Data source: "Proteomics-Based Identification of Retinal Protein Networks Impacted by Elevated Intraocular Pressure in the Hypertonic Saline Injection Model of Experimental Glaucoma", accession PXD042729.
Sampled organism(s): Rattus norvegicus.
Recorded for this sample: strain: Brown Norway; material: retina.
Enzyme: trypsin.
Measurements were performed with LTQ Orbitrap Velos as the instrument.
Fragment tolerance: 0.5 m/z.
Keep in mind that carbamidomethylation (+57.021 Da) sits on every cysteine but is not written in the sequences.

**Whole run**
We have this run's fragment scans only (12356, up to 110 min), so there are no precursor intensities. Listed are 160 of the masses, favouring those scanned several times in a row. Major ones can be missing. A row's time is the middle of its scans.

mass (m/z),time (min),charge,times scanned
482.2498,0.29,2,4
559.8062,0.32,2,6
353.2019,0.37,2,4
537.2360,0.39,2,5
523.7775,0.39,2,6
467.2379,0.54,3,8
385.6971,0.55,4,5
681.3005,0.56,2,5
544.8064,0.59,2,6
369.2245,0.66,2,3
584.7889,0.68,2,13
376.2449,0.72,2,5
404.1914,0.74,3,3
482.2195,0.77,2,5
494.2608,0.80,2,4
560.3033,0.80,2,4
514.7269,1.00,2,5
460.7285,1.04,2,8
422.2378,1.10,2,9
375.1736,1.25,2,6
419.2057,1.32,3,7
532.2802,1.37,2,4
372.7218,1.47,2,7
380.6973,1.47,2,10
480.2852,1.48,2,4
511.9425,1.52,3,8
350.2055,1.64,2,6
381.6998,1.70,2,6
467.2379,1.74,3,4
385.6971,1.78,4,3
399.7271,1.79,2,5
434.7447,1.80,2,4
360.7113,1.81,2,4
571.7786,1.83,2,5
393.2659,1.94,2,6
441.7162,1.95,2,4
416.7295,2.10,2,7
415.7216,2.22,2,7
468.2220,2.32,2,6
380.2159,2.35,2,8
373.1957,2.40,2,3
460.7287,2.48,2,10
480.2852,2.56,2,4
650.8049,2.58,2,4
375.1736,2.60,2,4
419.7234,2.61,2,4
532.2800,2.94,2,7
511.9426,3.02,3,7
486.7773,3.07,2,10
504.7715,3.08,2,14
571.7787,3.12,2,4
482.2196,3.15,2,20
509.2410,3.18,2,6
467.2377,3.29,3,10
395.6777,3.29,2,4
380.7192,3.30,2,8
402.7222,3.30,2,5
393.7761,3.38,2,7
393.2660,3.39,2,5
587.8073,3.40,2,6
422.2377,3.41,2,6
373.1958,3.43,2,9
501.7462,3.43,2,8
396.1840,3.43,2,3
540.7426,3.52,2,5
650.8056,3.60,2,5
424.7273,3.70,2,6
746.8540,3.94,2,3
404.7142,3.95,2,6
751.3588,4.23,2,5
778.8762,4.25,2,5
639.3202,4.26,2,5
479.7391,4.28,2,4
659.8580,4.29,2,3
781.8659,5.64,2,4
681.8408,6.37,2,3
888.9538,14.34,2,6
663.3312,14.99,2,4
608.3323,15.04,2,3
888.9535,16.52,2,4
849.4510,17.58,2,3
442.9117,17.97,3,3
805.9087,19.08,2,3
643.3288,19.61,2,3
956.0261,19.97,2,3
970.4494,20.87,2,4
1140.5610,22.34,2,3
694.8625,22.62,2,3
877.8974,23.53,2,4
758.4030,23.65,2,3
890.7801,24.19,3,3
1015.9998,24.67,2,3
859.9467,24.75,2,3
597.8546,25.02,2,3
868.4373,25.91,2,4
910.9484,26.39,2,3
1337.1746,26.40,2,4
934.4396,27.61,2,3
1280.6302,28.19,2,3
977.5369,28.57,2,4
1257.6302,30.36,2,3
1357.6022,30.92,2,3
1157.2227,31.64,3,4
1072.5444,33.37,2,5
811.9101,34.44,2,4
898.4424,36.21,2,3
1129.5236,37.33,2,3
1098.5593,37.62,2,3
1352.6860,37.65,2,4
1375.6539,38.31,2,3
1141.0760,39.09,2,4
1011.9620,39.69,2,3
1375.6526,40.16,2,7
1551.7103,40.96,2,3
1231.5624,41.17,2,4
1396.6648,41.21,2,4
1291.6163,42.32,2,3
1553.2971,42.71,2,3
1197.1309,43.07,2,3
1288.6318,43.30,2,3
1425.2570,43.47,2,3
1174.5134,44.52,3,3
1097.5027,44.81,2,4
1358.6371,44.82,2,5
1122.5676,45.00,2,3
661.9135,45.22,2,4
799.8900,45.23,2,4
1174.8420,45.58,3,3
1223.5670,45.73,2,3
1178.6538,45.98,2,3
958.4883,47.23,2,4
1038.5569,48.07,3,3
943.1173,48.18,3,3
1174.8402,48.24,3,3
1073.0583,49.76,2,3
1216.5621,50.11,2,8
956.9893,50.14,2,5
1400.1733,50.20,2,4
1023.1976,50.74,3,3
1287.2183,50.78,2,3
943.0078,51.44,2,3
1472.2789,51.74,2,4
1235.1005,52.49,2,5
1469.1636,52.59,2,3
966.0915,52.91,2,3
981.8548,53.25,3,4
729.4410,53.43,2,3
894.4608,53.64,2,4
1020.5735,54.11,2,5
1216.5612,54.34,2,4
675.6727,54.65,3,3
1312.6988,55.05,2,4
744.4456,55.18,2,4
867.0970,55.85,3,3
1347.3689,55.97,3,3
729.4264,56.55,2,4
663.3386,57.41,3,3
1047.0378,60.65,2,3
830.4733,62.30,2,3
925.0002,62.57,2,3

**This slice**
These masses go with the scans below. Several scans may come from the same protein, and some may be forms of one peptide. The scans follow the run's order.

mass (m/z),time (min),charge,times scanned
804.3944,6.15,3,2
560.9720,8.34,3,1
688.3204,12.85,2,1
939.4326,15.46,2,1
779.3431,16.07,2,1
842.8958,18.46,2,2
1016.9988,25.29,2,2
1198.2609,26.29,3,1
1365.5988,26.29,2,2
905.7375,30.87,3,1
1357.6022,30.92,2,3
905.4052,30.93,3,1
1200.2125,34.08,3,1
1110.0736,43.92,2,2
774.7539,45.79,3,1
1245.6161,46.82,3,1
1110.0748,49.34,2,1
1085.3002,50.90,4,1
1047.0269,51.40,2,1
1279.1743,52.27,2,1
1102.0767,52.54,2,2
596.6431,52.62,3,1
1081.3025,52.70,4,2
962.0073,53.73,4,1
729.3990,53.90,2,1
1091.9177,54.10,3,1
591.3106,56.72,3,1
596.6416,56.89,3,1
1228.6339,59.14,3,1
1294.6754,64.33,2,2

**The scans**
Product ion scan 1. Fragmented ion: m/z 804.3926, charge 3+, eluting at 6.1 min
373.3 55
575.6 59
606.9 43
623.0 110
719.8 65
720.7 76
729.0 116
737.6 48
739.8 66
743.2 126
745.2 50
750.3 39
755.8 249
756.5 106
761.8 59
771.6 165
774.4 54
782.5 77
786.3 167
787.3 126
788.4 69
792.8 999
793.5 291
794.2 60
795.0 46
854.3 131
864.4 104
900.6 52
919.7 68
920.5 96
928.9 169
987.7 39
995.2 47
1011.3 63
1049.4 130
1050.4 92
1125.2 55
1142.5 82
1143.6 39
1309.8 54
Annotation:
373.3  y3 +PEK
623.0  y11 2+
729.0  y13 2+ +PD
792.8  y14 2+ +K
864.4  y16 2+ +AA
928.9  y17 2+ +E
1049.4  y19 2+ +LE
1142.5  y21 2+ +GK
761.8  y21 3+
755.8  b21 3+ or y21-H2O 3+
854.3  b16-H2O 2+ or b16-NH3 2+
ID: QGKLEEAAKPDEQGQDEGKPEK 90%
Source protein: Transcription elongation factor A like 3 (Tceal6, M0RBL8)

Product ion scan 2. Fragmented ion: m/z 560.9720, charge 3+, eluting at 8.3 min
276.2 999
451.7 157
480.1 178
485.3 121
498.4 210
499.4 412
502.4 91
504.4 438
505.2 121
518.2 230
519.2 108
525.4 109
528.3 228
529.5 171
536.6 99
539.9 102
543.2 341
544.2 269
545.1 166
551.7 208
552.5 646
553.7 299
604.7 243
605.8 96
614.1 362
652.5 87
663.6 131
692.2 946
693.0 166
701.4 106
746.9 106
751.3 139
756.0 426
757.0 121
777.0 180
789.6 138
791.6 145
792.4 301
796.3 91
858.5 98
Annotation: none made
ID: unidentified

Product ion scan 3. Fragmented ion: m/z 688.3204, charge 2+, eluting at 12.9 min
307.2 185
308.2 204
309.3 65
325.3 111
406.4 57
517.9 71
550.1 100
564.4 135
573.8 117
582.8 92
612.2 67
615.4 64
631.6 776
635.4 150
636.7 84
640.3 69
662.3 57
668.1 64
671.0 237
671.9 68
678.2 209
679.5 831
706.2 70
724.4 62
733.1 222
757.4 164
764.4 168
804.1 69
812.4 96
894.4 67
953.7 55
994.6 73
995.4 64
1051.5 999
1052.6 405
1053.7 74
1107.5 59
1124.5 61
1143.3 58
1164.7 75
Annotation:
406.4  y4
564.4  y6 +SA
635.4  y7 +A
764.4  y8 +E
994.6  y10 +DD
1051.5  y11 +G
1164.7  y12 +L
582.8  y12 2+
631.6  y13 2+ +P
325.3  b3 +NPL
612.2  b6 +GDD
812.4  b8 +EA
573.8  y12-H2O 2+
307.2  b3-H2O
308.2  b3-NH3
724.4  b7-NH3
1124.5  b12-H2O
679.5  p-H2O 2+
1052.6  y11 iso1
ID: NPLGDDEASATASK 99%
Source protein: Rhodopsin (Rho, A6IL03)

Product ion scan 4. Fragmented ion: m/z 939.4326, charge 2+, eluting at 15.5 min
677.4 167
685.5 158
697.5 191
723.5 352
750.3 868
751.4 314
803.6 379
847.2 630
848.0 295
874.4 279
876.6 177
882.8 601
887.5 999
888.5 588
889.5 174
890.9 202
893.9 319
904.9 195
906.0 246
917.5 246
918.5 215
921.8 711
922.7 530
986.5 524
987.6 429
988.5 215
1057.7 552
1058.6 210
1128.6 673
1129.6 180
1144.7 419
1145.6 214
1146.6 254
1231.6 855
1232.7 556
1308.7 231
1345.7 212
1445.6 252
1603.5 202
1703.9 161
Annotation:
750.3  y6
887.5  y7 +H
986.5  y8 +V
1057.7  y9 +A
1144.7  y10 +S
1231.6  y11 +S
1445.6  y13 +TL
723.5  y13 2+
803.6  y14 2+ +C
847.2  y15 2+ +S
882.8  y16 2+ +A
1128.6  b11
1703.9  b16
874.4  b9-H2O
751.4  y6 iso1
888.5  y7 iso1
1058.6  y9 iso1
1129.6  b11 iso1
1145.6  y10 iso1
1232.7  y11 iso1
ID: NASCTLSSAVHSQCVTR 99%
Source protein: Methylosome protein WDR77 (Wdr77, Q4QR85)

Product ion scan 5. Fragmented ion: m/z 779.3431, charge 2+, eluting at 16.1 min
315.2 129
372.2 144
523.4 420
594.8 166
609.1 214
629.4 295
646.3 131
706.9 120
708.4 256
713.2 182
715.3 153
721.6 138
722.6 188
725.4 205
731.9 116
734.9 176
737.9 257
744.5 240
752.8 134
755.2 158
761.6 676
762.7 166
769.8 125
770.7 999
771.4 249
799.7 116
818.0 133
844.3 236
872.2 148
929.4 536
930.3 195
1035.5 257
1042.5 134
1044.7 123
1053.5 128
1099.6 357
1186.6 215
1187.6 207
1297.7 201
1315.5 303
Annotation:
523.4  y5
929.4  y8 +CMD
1042.5  y9 +I
1099.6  y10 +G
1186.6  y11 +S
1315.5  y12 +E
722.6  y13 2+ +K
372.2  b3 +NKE
629.4  b6 +SGI
1035.5  b9 +CMD
1297.7  y12-H2O
770.7  p-H2O 2+
930.3  y8 iso1
ID: NKESGICMDSGGFR 99%
Source protein: Secernin-2 (Scrn2, Q6AYR8)

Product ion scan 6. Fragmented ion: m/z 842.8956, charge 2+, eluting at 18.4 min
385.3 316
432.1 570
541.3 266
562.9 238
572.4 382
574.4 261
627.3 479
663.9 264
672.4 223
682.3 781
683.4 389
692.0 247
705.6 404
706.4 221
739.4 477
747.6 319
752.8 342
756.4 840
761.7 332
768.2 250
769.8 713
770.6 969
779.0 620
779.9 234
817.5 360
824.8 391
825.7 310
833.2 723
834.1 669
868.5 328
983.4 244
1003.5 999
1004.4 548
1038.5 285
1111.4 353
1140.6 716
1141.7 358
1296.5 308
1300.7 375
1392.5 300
Annotation:
574.4  y5
817.5  y7 +NE
1003.5  y9 +GE
1140.6  y10 +H
627.3  y11 2+ +L
692.0  y12 2+ +E
756.4  y13 2+ +E
432.1  b3 +(ac)-MEE
682.3  b5 +LH
739.4  b6 +G
868.5  b7 +E
1111.4  b9 +NE
1296.5  b11 +GK
683.4  b5 iso1
1004.4  y9 iso1
1141.7  y10 iso1
ID: (ac)-MEELHGENEGKLEK 99%
Source protein: Transcription elongation factor A like 3 (Tceal6, M0RBL8)

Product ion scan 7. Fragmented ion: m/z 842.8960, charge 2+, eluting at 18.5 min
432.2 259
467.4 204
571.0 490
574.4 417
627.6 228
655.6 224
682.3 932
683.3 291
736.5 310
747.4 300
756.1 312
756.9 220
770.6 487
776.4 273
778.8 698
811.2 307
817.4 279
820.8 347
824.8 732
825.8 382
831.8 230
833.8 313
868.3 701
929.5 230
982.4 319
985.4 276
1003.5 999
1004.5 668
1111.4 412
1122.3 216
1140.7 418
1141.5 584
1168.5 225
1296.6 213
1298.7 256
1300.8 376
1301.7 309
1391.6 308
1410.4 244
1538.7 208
Same precursor as scan 6 and at about the same time. Shared peaks include scan 6's b7, b9, b11, y5, y7, y9, y10 and y11 2+.
Annotation:
574.4  y5
817.4  y7 +NE
1003.5  y9 +GE
1140.7  y10 +H
571.0  y10 2+
627.6  y11 2+ +L
432.2  b3 +(ac)-MEE
682.3  b5 +LH
868.3  b7 +GE
982.4  b8 +N
1111.4  b9 +E
1168.5  b10 +G
1296.6  b11 +K
1538.7  b13 +LE
929.5  y8-NH3
833.8  p-H2O 2+
683.3  b5 iso1
1004.5  y9 iso1
ID: (ac)-MEELHGENEGKLEK 99%
Source protein: Transcription elongation factor A like 3 (Tceal6, M0RBL8)

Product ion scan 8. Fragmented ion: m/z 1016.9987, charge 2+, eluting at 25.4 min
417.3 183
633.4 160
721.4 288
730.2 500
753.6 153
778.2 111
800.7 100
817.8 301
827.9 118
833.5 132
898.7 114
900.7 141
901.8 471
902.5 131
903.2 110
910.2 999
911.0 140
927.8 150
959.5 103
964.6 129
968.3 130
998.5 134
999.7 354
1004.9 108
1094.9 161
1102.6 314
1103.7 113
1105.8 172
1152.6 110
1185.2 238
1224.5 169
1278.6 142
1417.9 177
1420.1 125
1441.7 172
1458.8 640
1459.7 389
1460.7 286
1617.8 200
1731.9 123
Annotation:
417.3  y4
730.2  b8
959.5  a10
633.4  y6 or b7
ID: GLCGMGGPRTVVAGSSEAAQK 60%
Source protein: Putative hydrolase DDAH2 (Ddah2, Q6MG60), if the peptide is right

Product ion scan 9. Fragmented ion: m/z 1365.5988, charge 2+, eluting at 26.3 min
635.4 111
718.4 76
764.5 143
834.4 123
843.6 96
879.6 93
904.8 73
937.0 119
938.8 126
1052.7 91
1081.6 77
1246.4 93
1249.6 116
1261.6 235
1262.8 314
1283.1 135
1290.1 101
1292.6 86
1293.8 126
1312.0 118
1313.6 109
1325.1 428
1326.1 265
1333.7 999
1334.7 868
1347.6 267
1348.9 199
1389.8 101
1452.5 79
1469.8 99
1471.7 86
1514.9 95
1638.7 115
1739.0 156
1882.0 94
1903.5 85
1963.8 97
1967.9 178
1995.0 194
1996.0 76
Annotation:
635.4  y7
764.5  y8 +E
879.6  y9 +D
1261.6  y13
1469.8  b12
1292.6  b24 2+
1452.5  b12-NH3
ID: NCM(ox)LTTLCCGKNPLGDDEASATASK 60%
Source protein: Rhodopsin (Rho, A6IL03), if the peptide is right

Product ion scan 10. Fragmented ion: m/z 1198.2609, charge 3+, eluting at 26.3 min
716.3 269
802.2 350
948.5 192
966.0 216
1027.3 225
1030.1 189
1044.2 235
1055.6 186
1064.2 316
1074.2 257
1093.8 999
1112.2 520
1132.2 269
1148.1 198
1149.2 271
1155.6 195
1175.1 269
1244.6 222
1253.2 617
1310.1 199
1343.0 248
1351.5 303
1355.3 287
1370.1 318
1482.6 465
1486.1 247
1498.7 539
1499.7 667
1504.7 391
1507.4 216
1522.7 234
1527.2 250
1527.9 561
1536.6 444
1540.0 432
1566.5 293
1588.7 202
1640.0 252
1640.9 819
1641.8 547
Annotation:
1504.7  y30 2+
1540.0  y31 2+ +A
1027.3  y31 3+
1055.6  b22 2+
1112.2  b23 2+ +I
1498.7  b30 2+
1527.2  b31 2+ +G
1640.0  b34 2+ +PGA
1093.8  b34 3+
1310.1  y26 2+ or b27-H2O 2+
ID: SLDGAAAAESTDRSPRPTSAPAIAQSQVMEGPGAPAK 60%
Source protein: Protein 4.1 (Epb41, A0A0G2KAK2), if the peptide is right

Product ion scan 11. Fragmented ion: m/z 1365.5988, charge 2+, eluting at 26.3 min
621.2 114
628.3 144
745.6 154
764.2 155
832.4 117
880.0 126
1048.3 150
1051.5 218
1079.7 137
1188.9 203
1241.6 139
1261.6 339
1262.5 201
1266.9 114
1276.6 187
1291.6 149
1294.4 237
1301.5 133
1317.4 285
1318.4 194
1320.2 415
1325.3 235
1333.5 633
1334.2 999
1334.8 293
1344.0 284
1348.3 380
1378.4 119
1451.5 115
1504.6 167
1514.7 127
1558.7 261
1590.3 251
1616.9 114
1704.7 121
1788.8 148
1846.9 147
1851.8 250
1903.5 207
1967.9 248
Annotation:
764.2  y8
1051.5  y11 +GDD
1261.6  y13 +PL
1851.8  b16
832.4  b7-H2O
1451.5  b12-H2O
1048.3  y20 2+ or b18 2+
1262.5  y13 iso1
ID: NCM(ox)LTTLCCGKNPLGDDEASATASK 60%
Source protein: Rhodopsin (Rho, A6IL03), if the peptide is right

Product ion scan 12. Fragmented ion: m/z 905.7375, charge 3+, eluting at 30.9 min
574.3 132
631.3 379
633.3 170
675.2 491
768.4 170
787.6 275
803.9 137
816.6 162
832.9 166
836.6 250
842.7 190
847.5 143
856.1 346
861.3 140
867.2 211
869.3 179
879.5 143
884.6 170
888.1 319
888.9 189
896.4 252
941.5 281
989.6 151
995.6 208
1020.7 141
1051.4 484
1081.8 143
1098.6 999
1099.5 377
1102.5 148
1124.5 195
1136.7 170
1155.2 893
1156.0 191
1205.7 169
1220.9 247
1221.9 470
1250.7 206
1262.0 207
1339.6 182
Annotation:
879.5  y9
1051.4  y11 +GD
631.3  y13 2+ +PL
1098.6  y21 2+
1220.9  y23 2+ +ML
1339.6  b11
1205.7  b22 2+
1155.2  y22 2+ or b21 2+
ID: NCMLTTLCCGKNPLGDDEASATASK via the M+1 peak 45% or NCMLTTLCCGKN(deam)PLGDDEASATASK 40%
Source protein: Rhodopsin (Rho, A6IL03)

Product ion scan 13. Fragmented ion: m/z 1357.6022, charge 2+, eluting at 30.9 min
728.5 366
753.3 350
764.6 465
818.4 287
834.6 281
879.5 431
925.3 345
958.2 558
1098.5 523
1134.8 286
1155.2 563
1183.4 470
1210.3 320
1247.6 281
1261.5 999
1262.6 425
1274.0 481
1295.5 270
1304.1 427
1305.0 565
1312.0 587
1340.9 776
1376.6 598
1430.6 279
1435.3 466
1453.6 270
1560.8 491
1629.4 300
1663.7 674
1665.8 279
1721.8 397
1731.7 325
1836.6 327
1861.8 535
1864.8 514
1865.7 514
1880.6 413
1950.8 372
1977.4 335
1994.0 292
Against scan 3, this peptide measures about 1338.56 Da heavier. Recurring here: that scan's y8. Shifted by that mass: scan 3's b3 to 1663.7 (b14 here), b6 to 1950.8 (b17 here).
Annotation:
764.6  y8
879.5  y9 +D
1261.5  y13
1560.8  y16 +GKN
1880.6  y18 +CC
1994.0  y19 +L
1098.5  y21 2+ +TT
834.6  b7
1453.6  b12
1663.7  b14 +PL
1950.8  b17 +GDD
1155.2  y22 2+ or b21 2+
1262.6  y13 iso1
ID: NCMLTTLCCGKNPLGDDEASATASK 90%
Source protein: Rhodopsin (Rho, A6IL03)

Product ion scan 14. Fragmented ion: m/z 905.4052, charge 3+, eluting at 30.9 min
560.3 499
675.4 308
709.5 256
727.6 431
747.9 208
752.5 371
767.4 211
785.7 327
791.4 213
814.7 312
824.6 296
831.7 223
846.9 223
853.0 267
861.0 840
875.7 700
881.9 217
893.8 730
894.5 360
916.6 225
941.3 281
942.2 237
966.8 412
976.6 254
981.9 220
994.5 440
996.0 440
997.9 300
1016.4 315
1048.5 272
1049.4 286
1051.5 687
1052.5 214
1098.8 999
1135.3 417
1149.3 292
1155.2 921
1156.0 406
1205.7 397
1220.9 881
Annotation:
1051.5  y11
752.5  y15 2+
941.3  y18 2+ +CCG
997.9  y19 2+ +L
1098.8  y21 2+ +TT
1220.9  y23 2+ +ML
727.6  b12 2+
1205.7  b22 2+
861.0  y17 2+ or b15 2+
994.5  y10 or b8
1155.2  y22 2+ or b21 2+
1052.5  y11 iso1
ID: NCMLTTLCCGKNPLGDDEASATASK 90%
Source protein: Rhodopsin (Rho, A6IL03)

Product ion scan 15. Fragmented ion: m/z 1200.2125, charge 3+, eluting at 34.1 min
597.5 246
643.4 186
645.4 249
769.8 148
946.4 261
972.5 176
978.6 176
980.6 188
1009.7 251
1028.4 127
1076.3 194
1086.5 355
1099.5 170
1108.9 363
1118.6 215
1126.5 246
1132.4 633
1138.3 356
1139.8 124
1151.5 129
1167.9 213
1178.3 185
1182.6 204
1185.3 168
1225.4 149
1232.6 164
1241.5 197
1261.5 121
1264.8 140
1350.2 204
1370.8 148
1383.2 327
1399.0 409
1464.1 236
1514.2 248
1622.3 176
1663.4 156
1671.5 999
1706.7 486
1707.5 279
Annotation:
1118.6  y11
1383.2  y27 2+
1108.9  y32 3+
1076.3  b19 2+
1241.5  b23 2+
1399.0  b26 2+ +SKT
1464.1  b27 2+ +E
1514.2  b28 2+ +T
1671.5  b31 2+ +SQV
1706.7  b32 2+ +A
1138.3  b32 3+
1126.5  a9
ID: NCMLTTLCCGKNPLGDDEASATASKTETSQVAPA 90%
Source protein: Rhodopsin (Rho, A6IL03)

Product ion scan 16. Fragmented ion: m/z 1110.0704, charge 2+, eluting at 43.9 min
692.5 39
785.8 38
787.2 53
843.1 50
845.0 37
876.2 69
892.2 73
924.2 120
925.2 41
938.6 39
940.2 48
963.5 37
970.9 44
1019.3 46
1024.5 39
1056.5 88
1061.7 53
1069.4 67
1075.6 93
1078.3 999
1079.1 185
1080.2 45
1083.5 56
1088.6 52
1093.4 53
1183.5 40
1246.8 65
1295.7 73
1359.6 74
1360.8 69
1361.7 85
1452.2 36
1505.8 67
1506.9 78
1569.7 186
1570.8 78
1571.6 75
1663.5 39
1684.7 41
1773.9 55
Annotation:
692.5  y5
1083.5  y8 +IM(ox)M
1359.6  y10 +IY
1569.7  y12 +PI
924.2  y14 2+ +YN
1570.8  y12 iso1
ID: TASIYNPIIYIM(ox)MNKQFR 45% or TASIYNPIIYIMM(ox)NKQFR 45%
Source protein: Rhodopsin (Rho, A6IL03)

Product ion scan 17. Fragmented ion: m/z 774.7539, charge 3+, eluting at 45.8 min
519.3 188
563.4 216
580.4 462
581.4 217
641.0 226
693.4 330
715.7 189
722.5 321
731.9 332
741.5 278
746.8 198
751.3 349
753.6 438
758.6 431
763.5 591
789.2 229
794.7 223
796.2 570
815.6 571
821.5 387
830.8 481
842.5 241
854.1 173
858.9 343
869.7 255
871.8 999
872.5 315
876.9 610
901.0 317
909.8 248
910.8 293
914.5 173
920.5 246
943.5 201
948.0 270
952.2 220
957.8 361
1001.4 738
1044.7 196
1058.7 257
Annotation:
580.4  y5
693.4  y6 +I
821.5  y7 +Q
789.2  y15 2+
910.8  y17 2+ +N(deam)Q
1044.7  b9
815.6  b15 2+
901.0  b17 2+ +IG
957.8  b18 2+ +N
1001.4  b19 2+ +S
914.5  b8-NH3
581.4  y5 iso1
ID: LLEFN(deam)QGKLPFAAAQIGNSFR 50% or LLEFNQ(deam)GKLPFAAAQIGNSFR 30%
Source protein: Glycine--tRNA ligase (Gars1, Q5I0G4), if the peptide is right

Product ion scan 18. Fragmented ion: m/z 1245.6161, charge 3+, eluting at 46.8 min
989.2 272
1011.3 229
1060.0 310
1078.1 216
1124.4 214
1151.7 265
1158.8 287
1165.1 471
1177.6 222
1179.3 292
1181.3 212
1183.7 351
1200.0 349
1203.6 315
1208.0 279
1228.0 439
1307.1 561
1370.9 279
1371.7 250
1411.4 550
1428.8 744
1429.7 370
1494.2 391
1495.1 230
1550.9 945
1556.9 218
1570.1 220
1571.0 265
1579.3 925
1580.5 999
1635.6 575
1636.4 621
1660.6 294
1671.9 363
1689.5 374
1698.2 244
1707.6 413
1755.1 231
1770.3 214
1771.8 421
Annotation:
1078.1  y18 2+
1177.6  y20 2+ +QA
1307.1  y22 2+ +Q(deam)E
1370.9  y23 2+ +E
1428.8  y24 2+ +D
1494.2  y25 2+ +M
1550.9  y26 2+ +L
1579.3  y27 2+ +G
1635.6  y28 2+ +L
ID: GHQAALGLMDEQ(deam)EQAQLRQEQQSLEQEGLEALR 70% or GHQAALGLMDEQEQ(deam)AQLRQEQQSLEQEGLEALR 10%
Source protein: Secernin-2 (Scrn2, Q6AYR8), if the peptide is right

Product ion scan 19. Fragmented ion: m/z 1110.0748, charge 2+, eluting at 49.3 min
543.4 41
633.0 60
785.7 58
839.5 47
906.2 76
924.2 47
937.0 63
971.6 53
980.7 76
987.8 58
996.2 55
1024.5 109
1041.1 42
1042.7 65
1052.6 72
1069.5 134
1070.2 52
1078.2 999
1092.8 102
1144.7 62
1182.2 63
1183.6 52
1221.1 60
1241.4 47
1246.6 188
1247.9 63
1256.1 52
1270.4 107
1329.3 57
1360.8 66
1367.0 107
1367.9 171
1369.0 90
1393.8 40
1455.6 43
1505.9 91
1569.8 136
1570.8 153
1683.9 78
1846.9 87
Annotation:
839.5  y6
1246.6  y9 +YIM
1569.8  y12 +PII
785.7  y12 2+
1683.9  y13 +N
1846.9  y14 +Y
924.2  y14 2+
980.7  y15 2+ +I
1024.5  y16 2+ +S
1570.8  y12 iso1
ID: TASIYNPIIYIMM(ox)NKQFR 60% or TASIYNPIIYIM(ox)MNKQFR 30%
Source protein: Rhodopsin (Rho, A6IL03)

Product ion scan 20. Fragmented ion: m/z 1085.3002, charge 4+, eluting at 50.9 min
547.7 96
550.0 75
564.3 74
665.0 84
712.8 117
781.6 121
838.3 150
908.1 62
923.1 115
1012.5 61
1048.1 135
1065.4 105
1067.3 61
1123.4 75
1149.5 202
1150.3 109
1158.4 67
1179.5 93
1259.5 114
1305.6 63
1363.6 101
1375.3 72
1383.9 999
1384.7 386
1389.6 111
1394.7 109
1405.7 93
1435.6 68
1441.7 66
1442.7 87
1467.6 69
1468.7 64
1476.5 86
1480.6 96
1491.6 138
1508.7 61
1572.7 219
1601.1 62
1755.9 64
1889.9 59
Annotation:
1405.7  y13
781.6  y14 2+ +R
838.3  y15 2+ +L
1048.1  y18 2+ +CLF
1149.5  y20 2+ +SD
1383.9  y25 2+
923.1  y25 3+
1158.4  b11
1572.7  b15
1065.4  b21 2+
1259.5  b24 2+ +DCL
1389.6  b26 2+ +FL
1467.6  b27 2+ +R
1601.1  b30 2+ +PGL
1305.6  b37 3+
1441.7  b14-H2O
1442.7  b14-NH3
1012.5  b20-H2O 2+
ID: AM(ox)AALTDHPYASLTLPDDAASDCLFLRPGLPGTTPFLLHR 90%
Source protein: Putative hydrolase DDAH2 (Ddah2, Q6MG60)

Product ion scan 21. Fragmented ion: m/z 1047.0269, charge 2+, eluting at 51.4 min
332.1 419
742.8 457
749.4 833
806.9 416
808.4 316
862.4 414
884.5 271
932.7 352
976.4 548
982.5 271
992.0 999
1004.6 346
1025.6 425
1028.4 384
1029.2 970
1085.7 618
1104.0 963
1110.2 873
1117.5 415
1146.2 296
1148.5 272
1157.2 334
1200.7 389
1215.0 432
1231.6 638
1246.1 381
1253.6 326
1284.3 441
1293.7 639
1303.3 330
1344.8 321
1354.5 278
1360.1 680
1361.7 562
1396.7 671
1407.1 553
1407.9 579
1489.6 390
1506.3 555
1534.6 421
Annotation:
749.4  y7
862.4  y8 +I
976.4  y9 +N
1117.5  b9
1231.6  b10 +N
ID: FLEQELEDINIPDVYGAK 60%
Source protein: Phospholipid transfer protein (Pltp, E9PSP1), if the peptide is right

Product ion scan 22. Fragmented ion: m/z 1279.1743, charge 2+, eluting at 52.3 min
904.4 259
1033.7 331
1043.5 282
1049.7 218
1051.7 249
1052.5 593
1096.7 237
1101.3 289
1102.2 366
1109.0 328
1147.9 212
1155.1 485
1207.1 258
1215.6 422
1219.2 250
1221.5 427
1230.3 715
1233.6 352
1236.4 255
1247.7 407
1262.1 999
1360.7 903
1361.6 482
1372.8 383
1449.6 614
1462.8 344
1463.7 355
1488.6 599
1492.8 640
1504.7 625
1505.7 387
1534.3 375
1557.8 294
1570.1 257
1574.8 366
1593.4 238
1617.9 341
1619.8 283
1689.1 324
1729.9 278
Annotation:
1360.7  y12
1574.8  y14 +IT
1051.7  y19 2+
1101.3  y20 2+ +V
1096.7  b10
1557.8  y14-NH3
1361.6  y12 iso1
ID: EKVVPMADIITPNQFEAELLSGR 60%
Source protein: Pyridoxal kinase (Pdxk, O35331), if the peptide is right

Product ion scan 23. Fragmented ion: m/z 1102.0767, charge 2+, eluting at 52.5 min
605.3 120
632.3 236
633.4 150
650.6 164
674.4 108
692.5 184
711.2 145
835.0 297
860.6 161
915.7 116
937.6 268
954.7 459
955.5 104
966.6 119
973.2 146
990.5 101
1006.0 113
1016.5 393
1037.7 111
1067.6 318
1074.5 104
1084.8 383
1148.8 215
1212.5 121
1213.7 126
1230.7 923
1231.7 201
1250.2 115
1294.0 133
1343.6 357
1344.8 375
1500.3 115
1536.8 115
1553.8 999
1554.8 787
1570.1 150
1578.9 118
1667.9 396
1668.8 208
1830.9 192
Annotation:
692.5  y5
954.7  y7 +MM
1067.6  y8 +I
1230.7  y9 +Y
1343.6  y10 +I
1553.8  y12 +PI
1667.9  y13 +N
1830.9  y14 +Y
1016.5  y16 2+ +SI
650.6  b6
860.6  b8 +PI
674.4  y5-H2O
937.6  y7-NH3
1213.7  y9-NH3
1536.8  y12-NH3
632.3  b6-H2O
1554.8  y12 iso1
1668.8  y13 iso1
ID: TASIYNPIIYIMMNKQFR 99%
Source protein: Rhodopsin (Rho, A6IL03)

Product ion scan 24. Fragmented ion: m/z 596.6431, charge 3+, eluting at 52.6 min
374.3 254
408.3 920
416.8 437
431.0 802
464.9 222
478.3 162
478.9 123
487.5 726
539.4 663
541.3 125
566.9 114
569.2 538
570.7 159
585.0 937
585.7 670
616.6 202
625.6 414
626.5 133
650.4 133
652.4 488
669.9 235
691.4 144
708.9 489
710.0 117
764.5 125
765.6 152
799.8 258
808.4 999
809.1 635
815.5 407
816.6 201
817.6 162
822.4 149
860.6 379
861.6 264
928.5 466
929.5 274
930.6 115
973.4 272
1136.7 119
Compared with scan 23, this peptide measures about 415.23 Da lighter. Shared peaks include scan 23's b6 and b8. Moved by the same mass, divided by the ion's charge: scan 23's y7 to 539.4 (y4 here), y8 to 652.4 (y5 here), y9 to 815.5 (y6 here), y10 to 928.5 (y7 here), y16 2+ to 808.4 (y13 2+ here).
Annotation:
408.3  y3 +M(ox)NK
539.4  y4 +M
652.4  y5 +I
815.5  y6 +Y
928.5  y7 +I
464.9  y7 2+
808.4  y13 2+
650.4  b6
374.3  b7 2+ +P
860.6  b8 +I
431.0  b8 2+
487.5  b9 2+ +I
1136.7  b10 +Y
569.2  b10 2+
625.6  b11 2+ +I
691.4  b12 2+ +M
764.5  b13 2+ +M(ox)
616.6  b11-H2O 2+
816.6  y6 iso1
861.6  b8 iso1
929.5  y7 iso1
ID: TASIYNPIIYIMM(ox)NK 85% or TASIYNPIIYIM(ox)MNK 15%
Source protein: Rhodopsin (Rho, A6IL03)

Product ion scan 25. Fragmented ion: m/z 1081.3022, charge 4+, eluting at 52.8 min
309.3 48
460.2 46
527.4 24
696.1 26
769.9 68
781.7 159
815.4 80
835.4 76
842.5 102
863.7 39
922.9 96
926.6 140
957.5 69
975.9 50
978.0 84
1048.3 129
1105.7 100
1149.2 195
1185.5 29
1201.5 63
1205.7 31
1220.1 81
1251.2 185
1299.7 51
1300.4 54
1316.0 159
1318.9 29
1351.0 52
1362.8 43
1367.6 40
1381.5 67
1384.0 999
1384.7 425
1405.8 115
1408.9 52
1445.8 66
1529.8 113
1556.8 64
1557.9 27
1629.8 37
Compared with scan 20, this peptide measures about 15.99 Da lighter. The peaks in common include that scan's y13, y14 2+, y20 2+, y25 2+ and y25 3+. Moved by the same mass, divided by the ion's charge: that scan's b15 to 1556.8, b24 2+ to 1251.2, b26 2+ to 1381.5.
Annotation:
1405.8  y13
781.7  y14 2+ +R
1149.2  y20 2+
1220.1  y22 2+ +AA
1384.0  y25 2+ +PDD
922.9  y25 3+
1556.8  b15
978.0  b19 2+
1251.2  b24 2+
1381.5  b26 2+ +FL
1185.5  b23-H2O 2+
1201.5  a12
1048.3  y18 2+ or b21-H2O 2+
1105.7  b22-H2O 2+ or y19 2+
1316.0  b25-H2O 2+ or b25-NH3 2+
1557.9  b15 iso1
ID: AMAALTDHPYASLTLPDDAASDCLFLRPGLPGTTPFLLHR 90%
Source protein: Putative hydrolase DDAH2 (Ddah2, Q6MG60)

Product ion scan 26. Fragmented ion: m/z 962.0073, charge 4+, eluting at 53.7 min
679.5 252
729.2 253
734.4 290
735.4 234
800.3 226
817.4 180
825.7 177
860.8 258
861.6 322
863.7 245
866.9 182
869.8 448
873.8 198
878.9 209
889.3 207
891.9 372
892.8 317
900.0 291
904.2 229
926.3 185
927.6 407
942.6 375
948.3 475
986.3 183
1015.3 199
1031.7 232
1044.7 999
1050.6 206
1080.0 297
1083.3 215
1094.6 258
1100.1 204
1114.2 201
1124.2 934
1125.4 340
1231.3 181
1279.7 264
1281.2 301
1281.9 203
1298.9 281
Annotation:
679.5  y12 2+
729.2  y13 2+ +V
863.7  y16 2+ +GVL
927.6  y18 2+ +AG
1044.7  y20 2+ +FS
1281.2  y25 2+
986.3  b9
800.3  b15 2+
878.9  b17 2+ +SA
1031.7  b20 2+ +FSA
ID: TLHSQGFSQPSLTTLSAFSAGGVLVGALCNSKPELLR via the M+1 peak 70%
Source protein: Prolyl endopeptidase-like (Prepl, Q5HZA6), if the peptide is right

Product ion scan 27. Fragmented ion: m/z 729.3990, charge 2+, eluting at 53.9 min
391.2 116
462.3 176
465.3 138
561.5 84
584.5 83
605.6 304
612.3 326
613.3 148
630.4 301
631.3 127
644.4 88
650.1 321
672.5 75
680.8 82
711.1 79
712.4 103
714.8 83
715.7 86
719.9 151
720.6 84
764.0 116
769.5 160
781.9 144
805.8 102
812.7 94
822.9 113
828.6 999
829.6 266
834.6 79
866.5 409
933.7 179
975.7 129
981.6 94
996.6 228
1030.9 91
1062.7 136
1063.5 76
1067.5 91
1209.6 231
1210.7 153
Annotation:
391.2  y3 +PFK
462.3  y4 +A
561.5  y5 +V
828.6  y8 +PAV
975.7  y9 +F
1062.7  y10 +S
1209.6  y11 +F
605.6  y11 2+
630.4  b5
996.6  b9
1067.5  b10 +A
465.3  b4-H2O
612.3  b5-H2O
720.6  p-H2O 2+
613.3  b5-H2O iso1
631.3  b5 iso1
829.6  y8 iso1
1210.7  y11 iso1
ID: TFFSFPAVVAPFK 99%
Source protein: Glycine--tRNA ligase (Gars1, Q5I0G4)

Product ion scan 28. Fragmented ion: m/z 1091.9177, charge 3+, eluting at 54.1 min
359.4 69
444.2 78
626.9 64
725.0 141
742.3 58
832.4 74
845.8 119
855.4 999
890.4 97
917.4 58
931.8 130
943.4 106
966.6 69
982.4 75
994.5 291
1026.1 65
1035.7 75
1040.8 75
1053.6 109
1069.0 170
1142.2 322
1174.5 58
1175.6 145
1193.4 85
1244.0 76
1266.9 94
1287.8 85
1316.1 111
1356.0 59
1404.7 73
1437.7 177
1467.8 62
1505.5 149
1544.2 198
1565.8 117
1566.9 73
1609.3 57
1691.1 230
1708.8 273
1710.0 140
Annotation:
742.3  y7
1174.5  y11
1287.8  y12 +L
1708.8  y16
855.4  y16 2+
1040.8  y20 2+
1544.2  y28 2+
966.6  b8
1437.7  b13
1565.8  b14 +Q
832.4  b15 2+ +P
994.5  b18 2+ +PQV
1142.2  b21 2+ +LSP
1193.4  b22 2+ +T
1266.9  b23 2+ +F
845.8  y16-H2O 2+
444.2  b4-H2O
1566.9  b14 iso1
1710.0  y16 iso1
ID: SVFKPFIFEVGVSQPPQVLSPTFGAQDPVR 90%
Source protein: Secernin-2 (Scrn2, Q6AYR8)

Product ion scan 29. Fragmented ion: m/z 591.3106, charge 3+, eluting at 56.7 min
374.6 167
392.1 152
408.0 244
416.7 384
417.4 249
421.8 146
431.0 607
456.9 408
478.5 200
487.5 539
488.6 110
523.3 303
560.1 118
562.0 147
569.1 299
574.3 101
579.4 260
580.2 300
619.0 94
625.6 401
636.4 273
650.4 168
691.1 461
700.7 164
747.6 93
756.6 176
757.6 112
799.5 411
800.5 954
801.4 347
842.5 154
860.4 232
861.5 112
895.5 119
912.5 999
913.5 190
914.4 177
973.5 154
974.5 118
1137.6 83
Relative to scan 24, this peptide measures about 16.00 Da lighter. The peaks in common include that scan's b6, b7 2+, b8, b8 2+, b9 2+, b10 2+, b11 2+ and b12 2+. Shifted by that mass, divided by the ion's charge: that scan's b13 2+ to 756.6, y3 to 392.1, y4 to 523.3, y5 to 636.4, y6 to 799.5.
Annotation:
392.1  y3 +MNK
523.3  y4 +M
636.4  y5 +I
799.5  y6 +Y
912.5  y7 +I
456.9  y7 2+
562.0  y9 2+ +PI
619.0  y10 2+ +N
700.7  y11 2+ +Y
800.5  y13 2+ +SI
650.4  b6
374.6  b7 2+ +P
860.4  b8 +I
431.0  b8 2+
973.5  b9 +I
487.5  b9 2+
569.1  b10 2+ +Y
625.6  b11 2+ +I
691.1  b12 2+ +M
756.6  b13 2+ +M
895.5  y7-NH3
842.5  b8-H2O
421.8  b8-H2O 2+
478.5  b9-H2O 2+
560.1  b10-H2O 2+
747.6  b13-H2O 2+ or b7
861.5  b8 iso1
913.5  y7 iso1
974.5  b9 iso1
ID: TASIYNPIIYIMMNK 99%
Source protein: Rhodopsin (Rho, A6IL03)

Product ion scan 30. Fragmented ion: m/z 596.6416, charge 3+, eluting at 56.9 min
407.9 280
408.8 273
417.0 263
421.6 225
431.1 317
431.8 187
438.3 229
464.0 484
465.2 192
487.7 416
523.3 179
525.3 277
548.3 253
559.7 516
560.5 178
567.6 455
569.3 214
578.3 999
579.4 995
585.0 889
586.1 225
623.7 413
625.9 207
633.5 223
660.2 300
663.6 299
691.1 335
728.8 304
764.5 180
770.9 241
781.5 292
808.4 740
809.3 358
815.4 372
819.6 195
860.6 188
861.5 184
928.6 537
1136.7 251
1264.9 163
The same precursor as scan 24, but 4 min later. Shared peaks include that scan's b8 2+, b9 2+, b10, b12 2+, b13 2+, y6, y7 and y13 2+.
Annotation:
815.4  y6
928.6  y7 +I
808.4  y13 2+
860.6  b8
431.1  b8 2+
487.7  b9 2+ +I
1136.7  b10 +Y
691.1  b12 2+ +IM
764.5  b13 2+ +M(ox)
ID: TASIYNPIIYIMM(ox)NK 70% or TASIYNPIIYIM(ox)MNK 30%
Source protein: Rhodopsin (Rho, A6IL03)

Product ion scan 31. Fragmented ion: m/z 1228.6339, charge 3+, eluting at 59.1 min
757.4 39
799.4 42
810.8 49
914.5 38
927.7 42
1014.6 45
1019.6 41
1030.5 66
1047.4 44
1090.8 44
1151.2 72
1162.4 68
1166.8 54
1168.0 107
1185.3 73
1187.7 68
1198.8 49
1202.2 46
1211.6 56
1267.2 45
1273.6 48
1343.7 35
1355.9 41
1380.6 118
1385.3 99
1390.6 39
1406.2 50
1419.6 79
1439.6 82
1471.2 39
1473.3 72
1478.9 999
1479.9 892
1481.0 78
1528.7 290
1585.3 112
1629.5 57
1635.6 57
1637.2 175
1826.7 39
Annotation:
757.4  y6
914.5  y17 2+
1380.6  y25 2+
1478.9  y27 2+ +PV
1528.7  y28 2+ +V
1585.3  y29 2+ +L
1635.6  y30 2+ +T
1090.8  y30 3+
ID: LSDVTLVPVSCSELEKVGAGLSSLCLVLSTRPHC 90%
Source protein: Putative hydrolase DDAH2 (Ddah2, Q6MG60)

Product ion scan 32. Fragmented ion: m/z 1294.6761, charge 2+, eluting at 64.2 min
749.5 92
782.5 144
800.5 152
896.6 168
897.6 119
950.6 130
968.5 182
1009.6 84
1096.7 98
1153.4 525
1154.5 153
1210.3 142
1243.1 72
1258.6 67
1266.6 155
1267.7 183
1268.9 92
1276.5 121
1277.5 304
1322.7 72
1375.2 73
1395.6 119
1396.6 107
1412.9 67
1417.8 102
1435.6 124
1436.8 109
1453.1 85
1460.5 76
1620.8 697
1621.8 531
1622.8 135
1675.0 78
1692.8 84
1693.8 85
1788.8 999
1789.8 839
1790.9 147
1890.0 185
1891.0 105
Annotation:
749.5  y6
896.6  y7 +F
1096.7  y9 +SL
1153.4  y10 +G
1266.6  y11 +L
1395.6  y12 +E
1620.8  y14 +PQ
1788.8  y16 +PA
1890.0  y17 +T
800.5  b8
968.5  b10 +PA
1322.7  b13 +PQE
1435.6  b14 +L
1692.8  b17 +GSL
782.5  b8-H2O
950.6  b10-H2O
1417.8  b14-H2O
1009.6  y8 or y18 2+
1154.5  y10 iso1
1396.6  y12 iso1
1621.8  y14 iso1
1693.8  b17 iso1
1789.8  y16 iso1
1891.0  y17 iso1
ID: GLLTGEQTPAPQELGSLFQAFVER 90%
Source protein: Secernin-2 (Scrn2, Q6AYR8)

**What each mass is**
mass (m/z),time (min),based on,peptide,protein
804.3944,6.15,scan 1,QGKLEEAAKPDEQGQDEGKPEK,Tceal6
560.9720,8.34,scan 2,not assigned,-
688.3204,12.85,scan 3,NPLGDDEASATASK,Rho
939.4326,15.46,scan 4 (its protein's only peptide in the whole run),NASCTLSSAVHSQCVTR,Wdr77 (rests on one peptide)
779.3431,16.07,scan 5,NKESGICMDSGGFR,Scrn2
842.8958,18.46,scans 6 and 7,(ac)-MEELHGENEGKLEK,Tceal6
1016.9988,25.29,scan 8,GLCGMGGPRTVVAGSSEAAQK (uncertain),"Ddah2, if the peptide is right"
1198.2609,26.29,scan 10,SLDGAAAAESTDRSPRPTSAPAIAQSQVMEGPGAPAK (uncertain),"Epb41, if the peptide is right"
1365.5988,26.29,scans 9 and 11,NCM(ox)LTTLCCGKNPLGDDEASATASK (uncertain),"Rho, if the peptide is right"
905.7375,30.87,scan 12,NCMLTTLCCGKNPLGDDEASATASK via the M+1 peak (uncertain),Rho
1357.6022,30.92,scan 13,NCMLTTLCCGKNPLGDDEASATASK,Rho
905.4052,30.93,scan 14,NCMLTTLCCGKNPLGDDEASATASK,Rho
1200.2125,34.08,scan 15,NCMLTTLCCGKNPLGDDEASATASKTETSQVAPA,Rho
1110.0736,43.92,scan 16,TASIYNPIIYIM(ox)MNKQFR (site uncertain),Rho
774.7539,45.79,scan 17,LLEFN(deam)QGKLPFAAAQIGNSFR (only a guess),"Gars1, if the peptide is right"
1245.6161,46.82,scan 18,GHQAALGLMDEQ(deam)EQAQLRQEQQSLEQEGLEALR (uncertain),"Scrn2, if the peptide is right"
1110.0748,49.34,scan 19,TASIYNPIIYIMM(ox)NKQFR (site uncertain),Rho
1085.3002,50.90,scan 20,AM(ox)AALTDHPYASLTLPDDAASDCLFLRPGLPGTTPFLLHR,Ddah2
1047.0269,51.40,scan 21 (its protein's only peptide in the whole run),FLEQELEDINIPDVYGAK (uncertain),"Pltp, if the peptide is right (rests on one peptide)"
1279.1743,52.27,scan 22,EKVVPMADIITPNQFEAELLSGR (uncertain),"Pdxk, if the peptide is right"
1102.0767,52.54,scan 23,TASIYNPIIYIMMNKQFR,Rho
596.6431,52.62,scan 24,TASIYNPIIYIMM(ox)NK (site uncertain),Rho
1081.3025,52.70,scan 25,AMAALTDHPYASLTLPDDAASDCLFLRPGLPGTTPFLLHR,Ddah2
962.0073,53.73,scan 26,TLHSQGFSQPSLTTLSAFSAGGVLVGALCNSKPELLR via the M+1 peak (uncertain),"Prepl, if the peptide is right"
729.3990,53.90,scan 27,TFFSFPAVVAPFK,Gars1
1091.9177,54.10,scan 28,SVFKPFIFEVGVSQPPQVLSPTFGAQDPVR,Scrn2
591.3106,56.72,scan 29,TASIYNPIIYIMMNK,Rho
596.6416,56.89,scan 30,TASIYNPIIYIMM(ox)NK (site uncertain),Rho
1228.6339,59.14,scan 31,LSDVTLVPVSCSELEKVGAGLSSLCLVLSTRPHC,Ddah2
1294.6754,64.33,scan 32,GLLTGEQTPAPQELGSLFQAFVER,Scrn2

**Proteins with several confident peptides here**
- Scans 1, 6 and 7: 2 peptides of Transcription elongation factor A like 3 (Tceal6, M0RBL8). These scans cover residues 1-14 and 45-66 of its 199 residues.
- Scans 3, 12, 13, 14, 15, 16, 19, 23, 24, 29 and 30: 5 peptides of Rhodopsin (Rho, A6IL03). These scans cover residues 297-348 of its 348 residues. Scans 9 and 11 may belong here too.
- Scans 5, 28 and 32: 3 peptides of Secernin-2 (Scrn2, Q6AYR8). These scans cover residues 271-284, 314-343 and 394-417 of its 423 residues. Scan 18 may belong here too.
- Scans 20, 25 and 31: 2 peptides of Putative hydrolase DDAH2 (Ddah2, Q6MG60). These scans cover residues 198-237 and 252-285 of its 285 residues. Scan 8 may belong here too.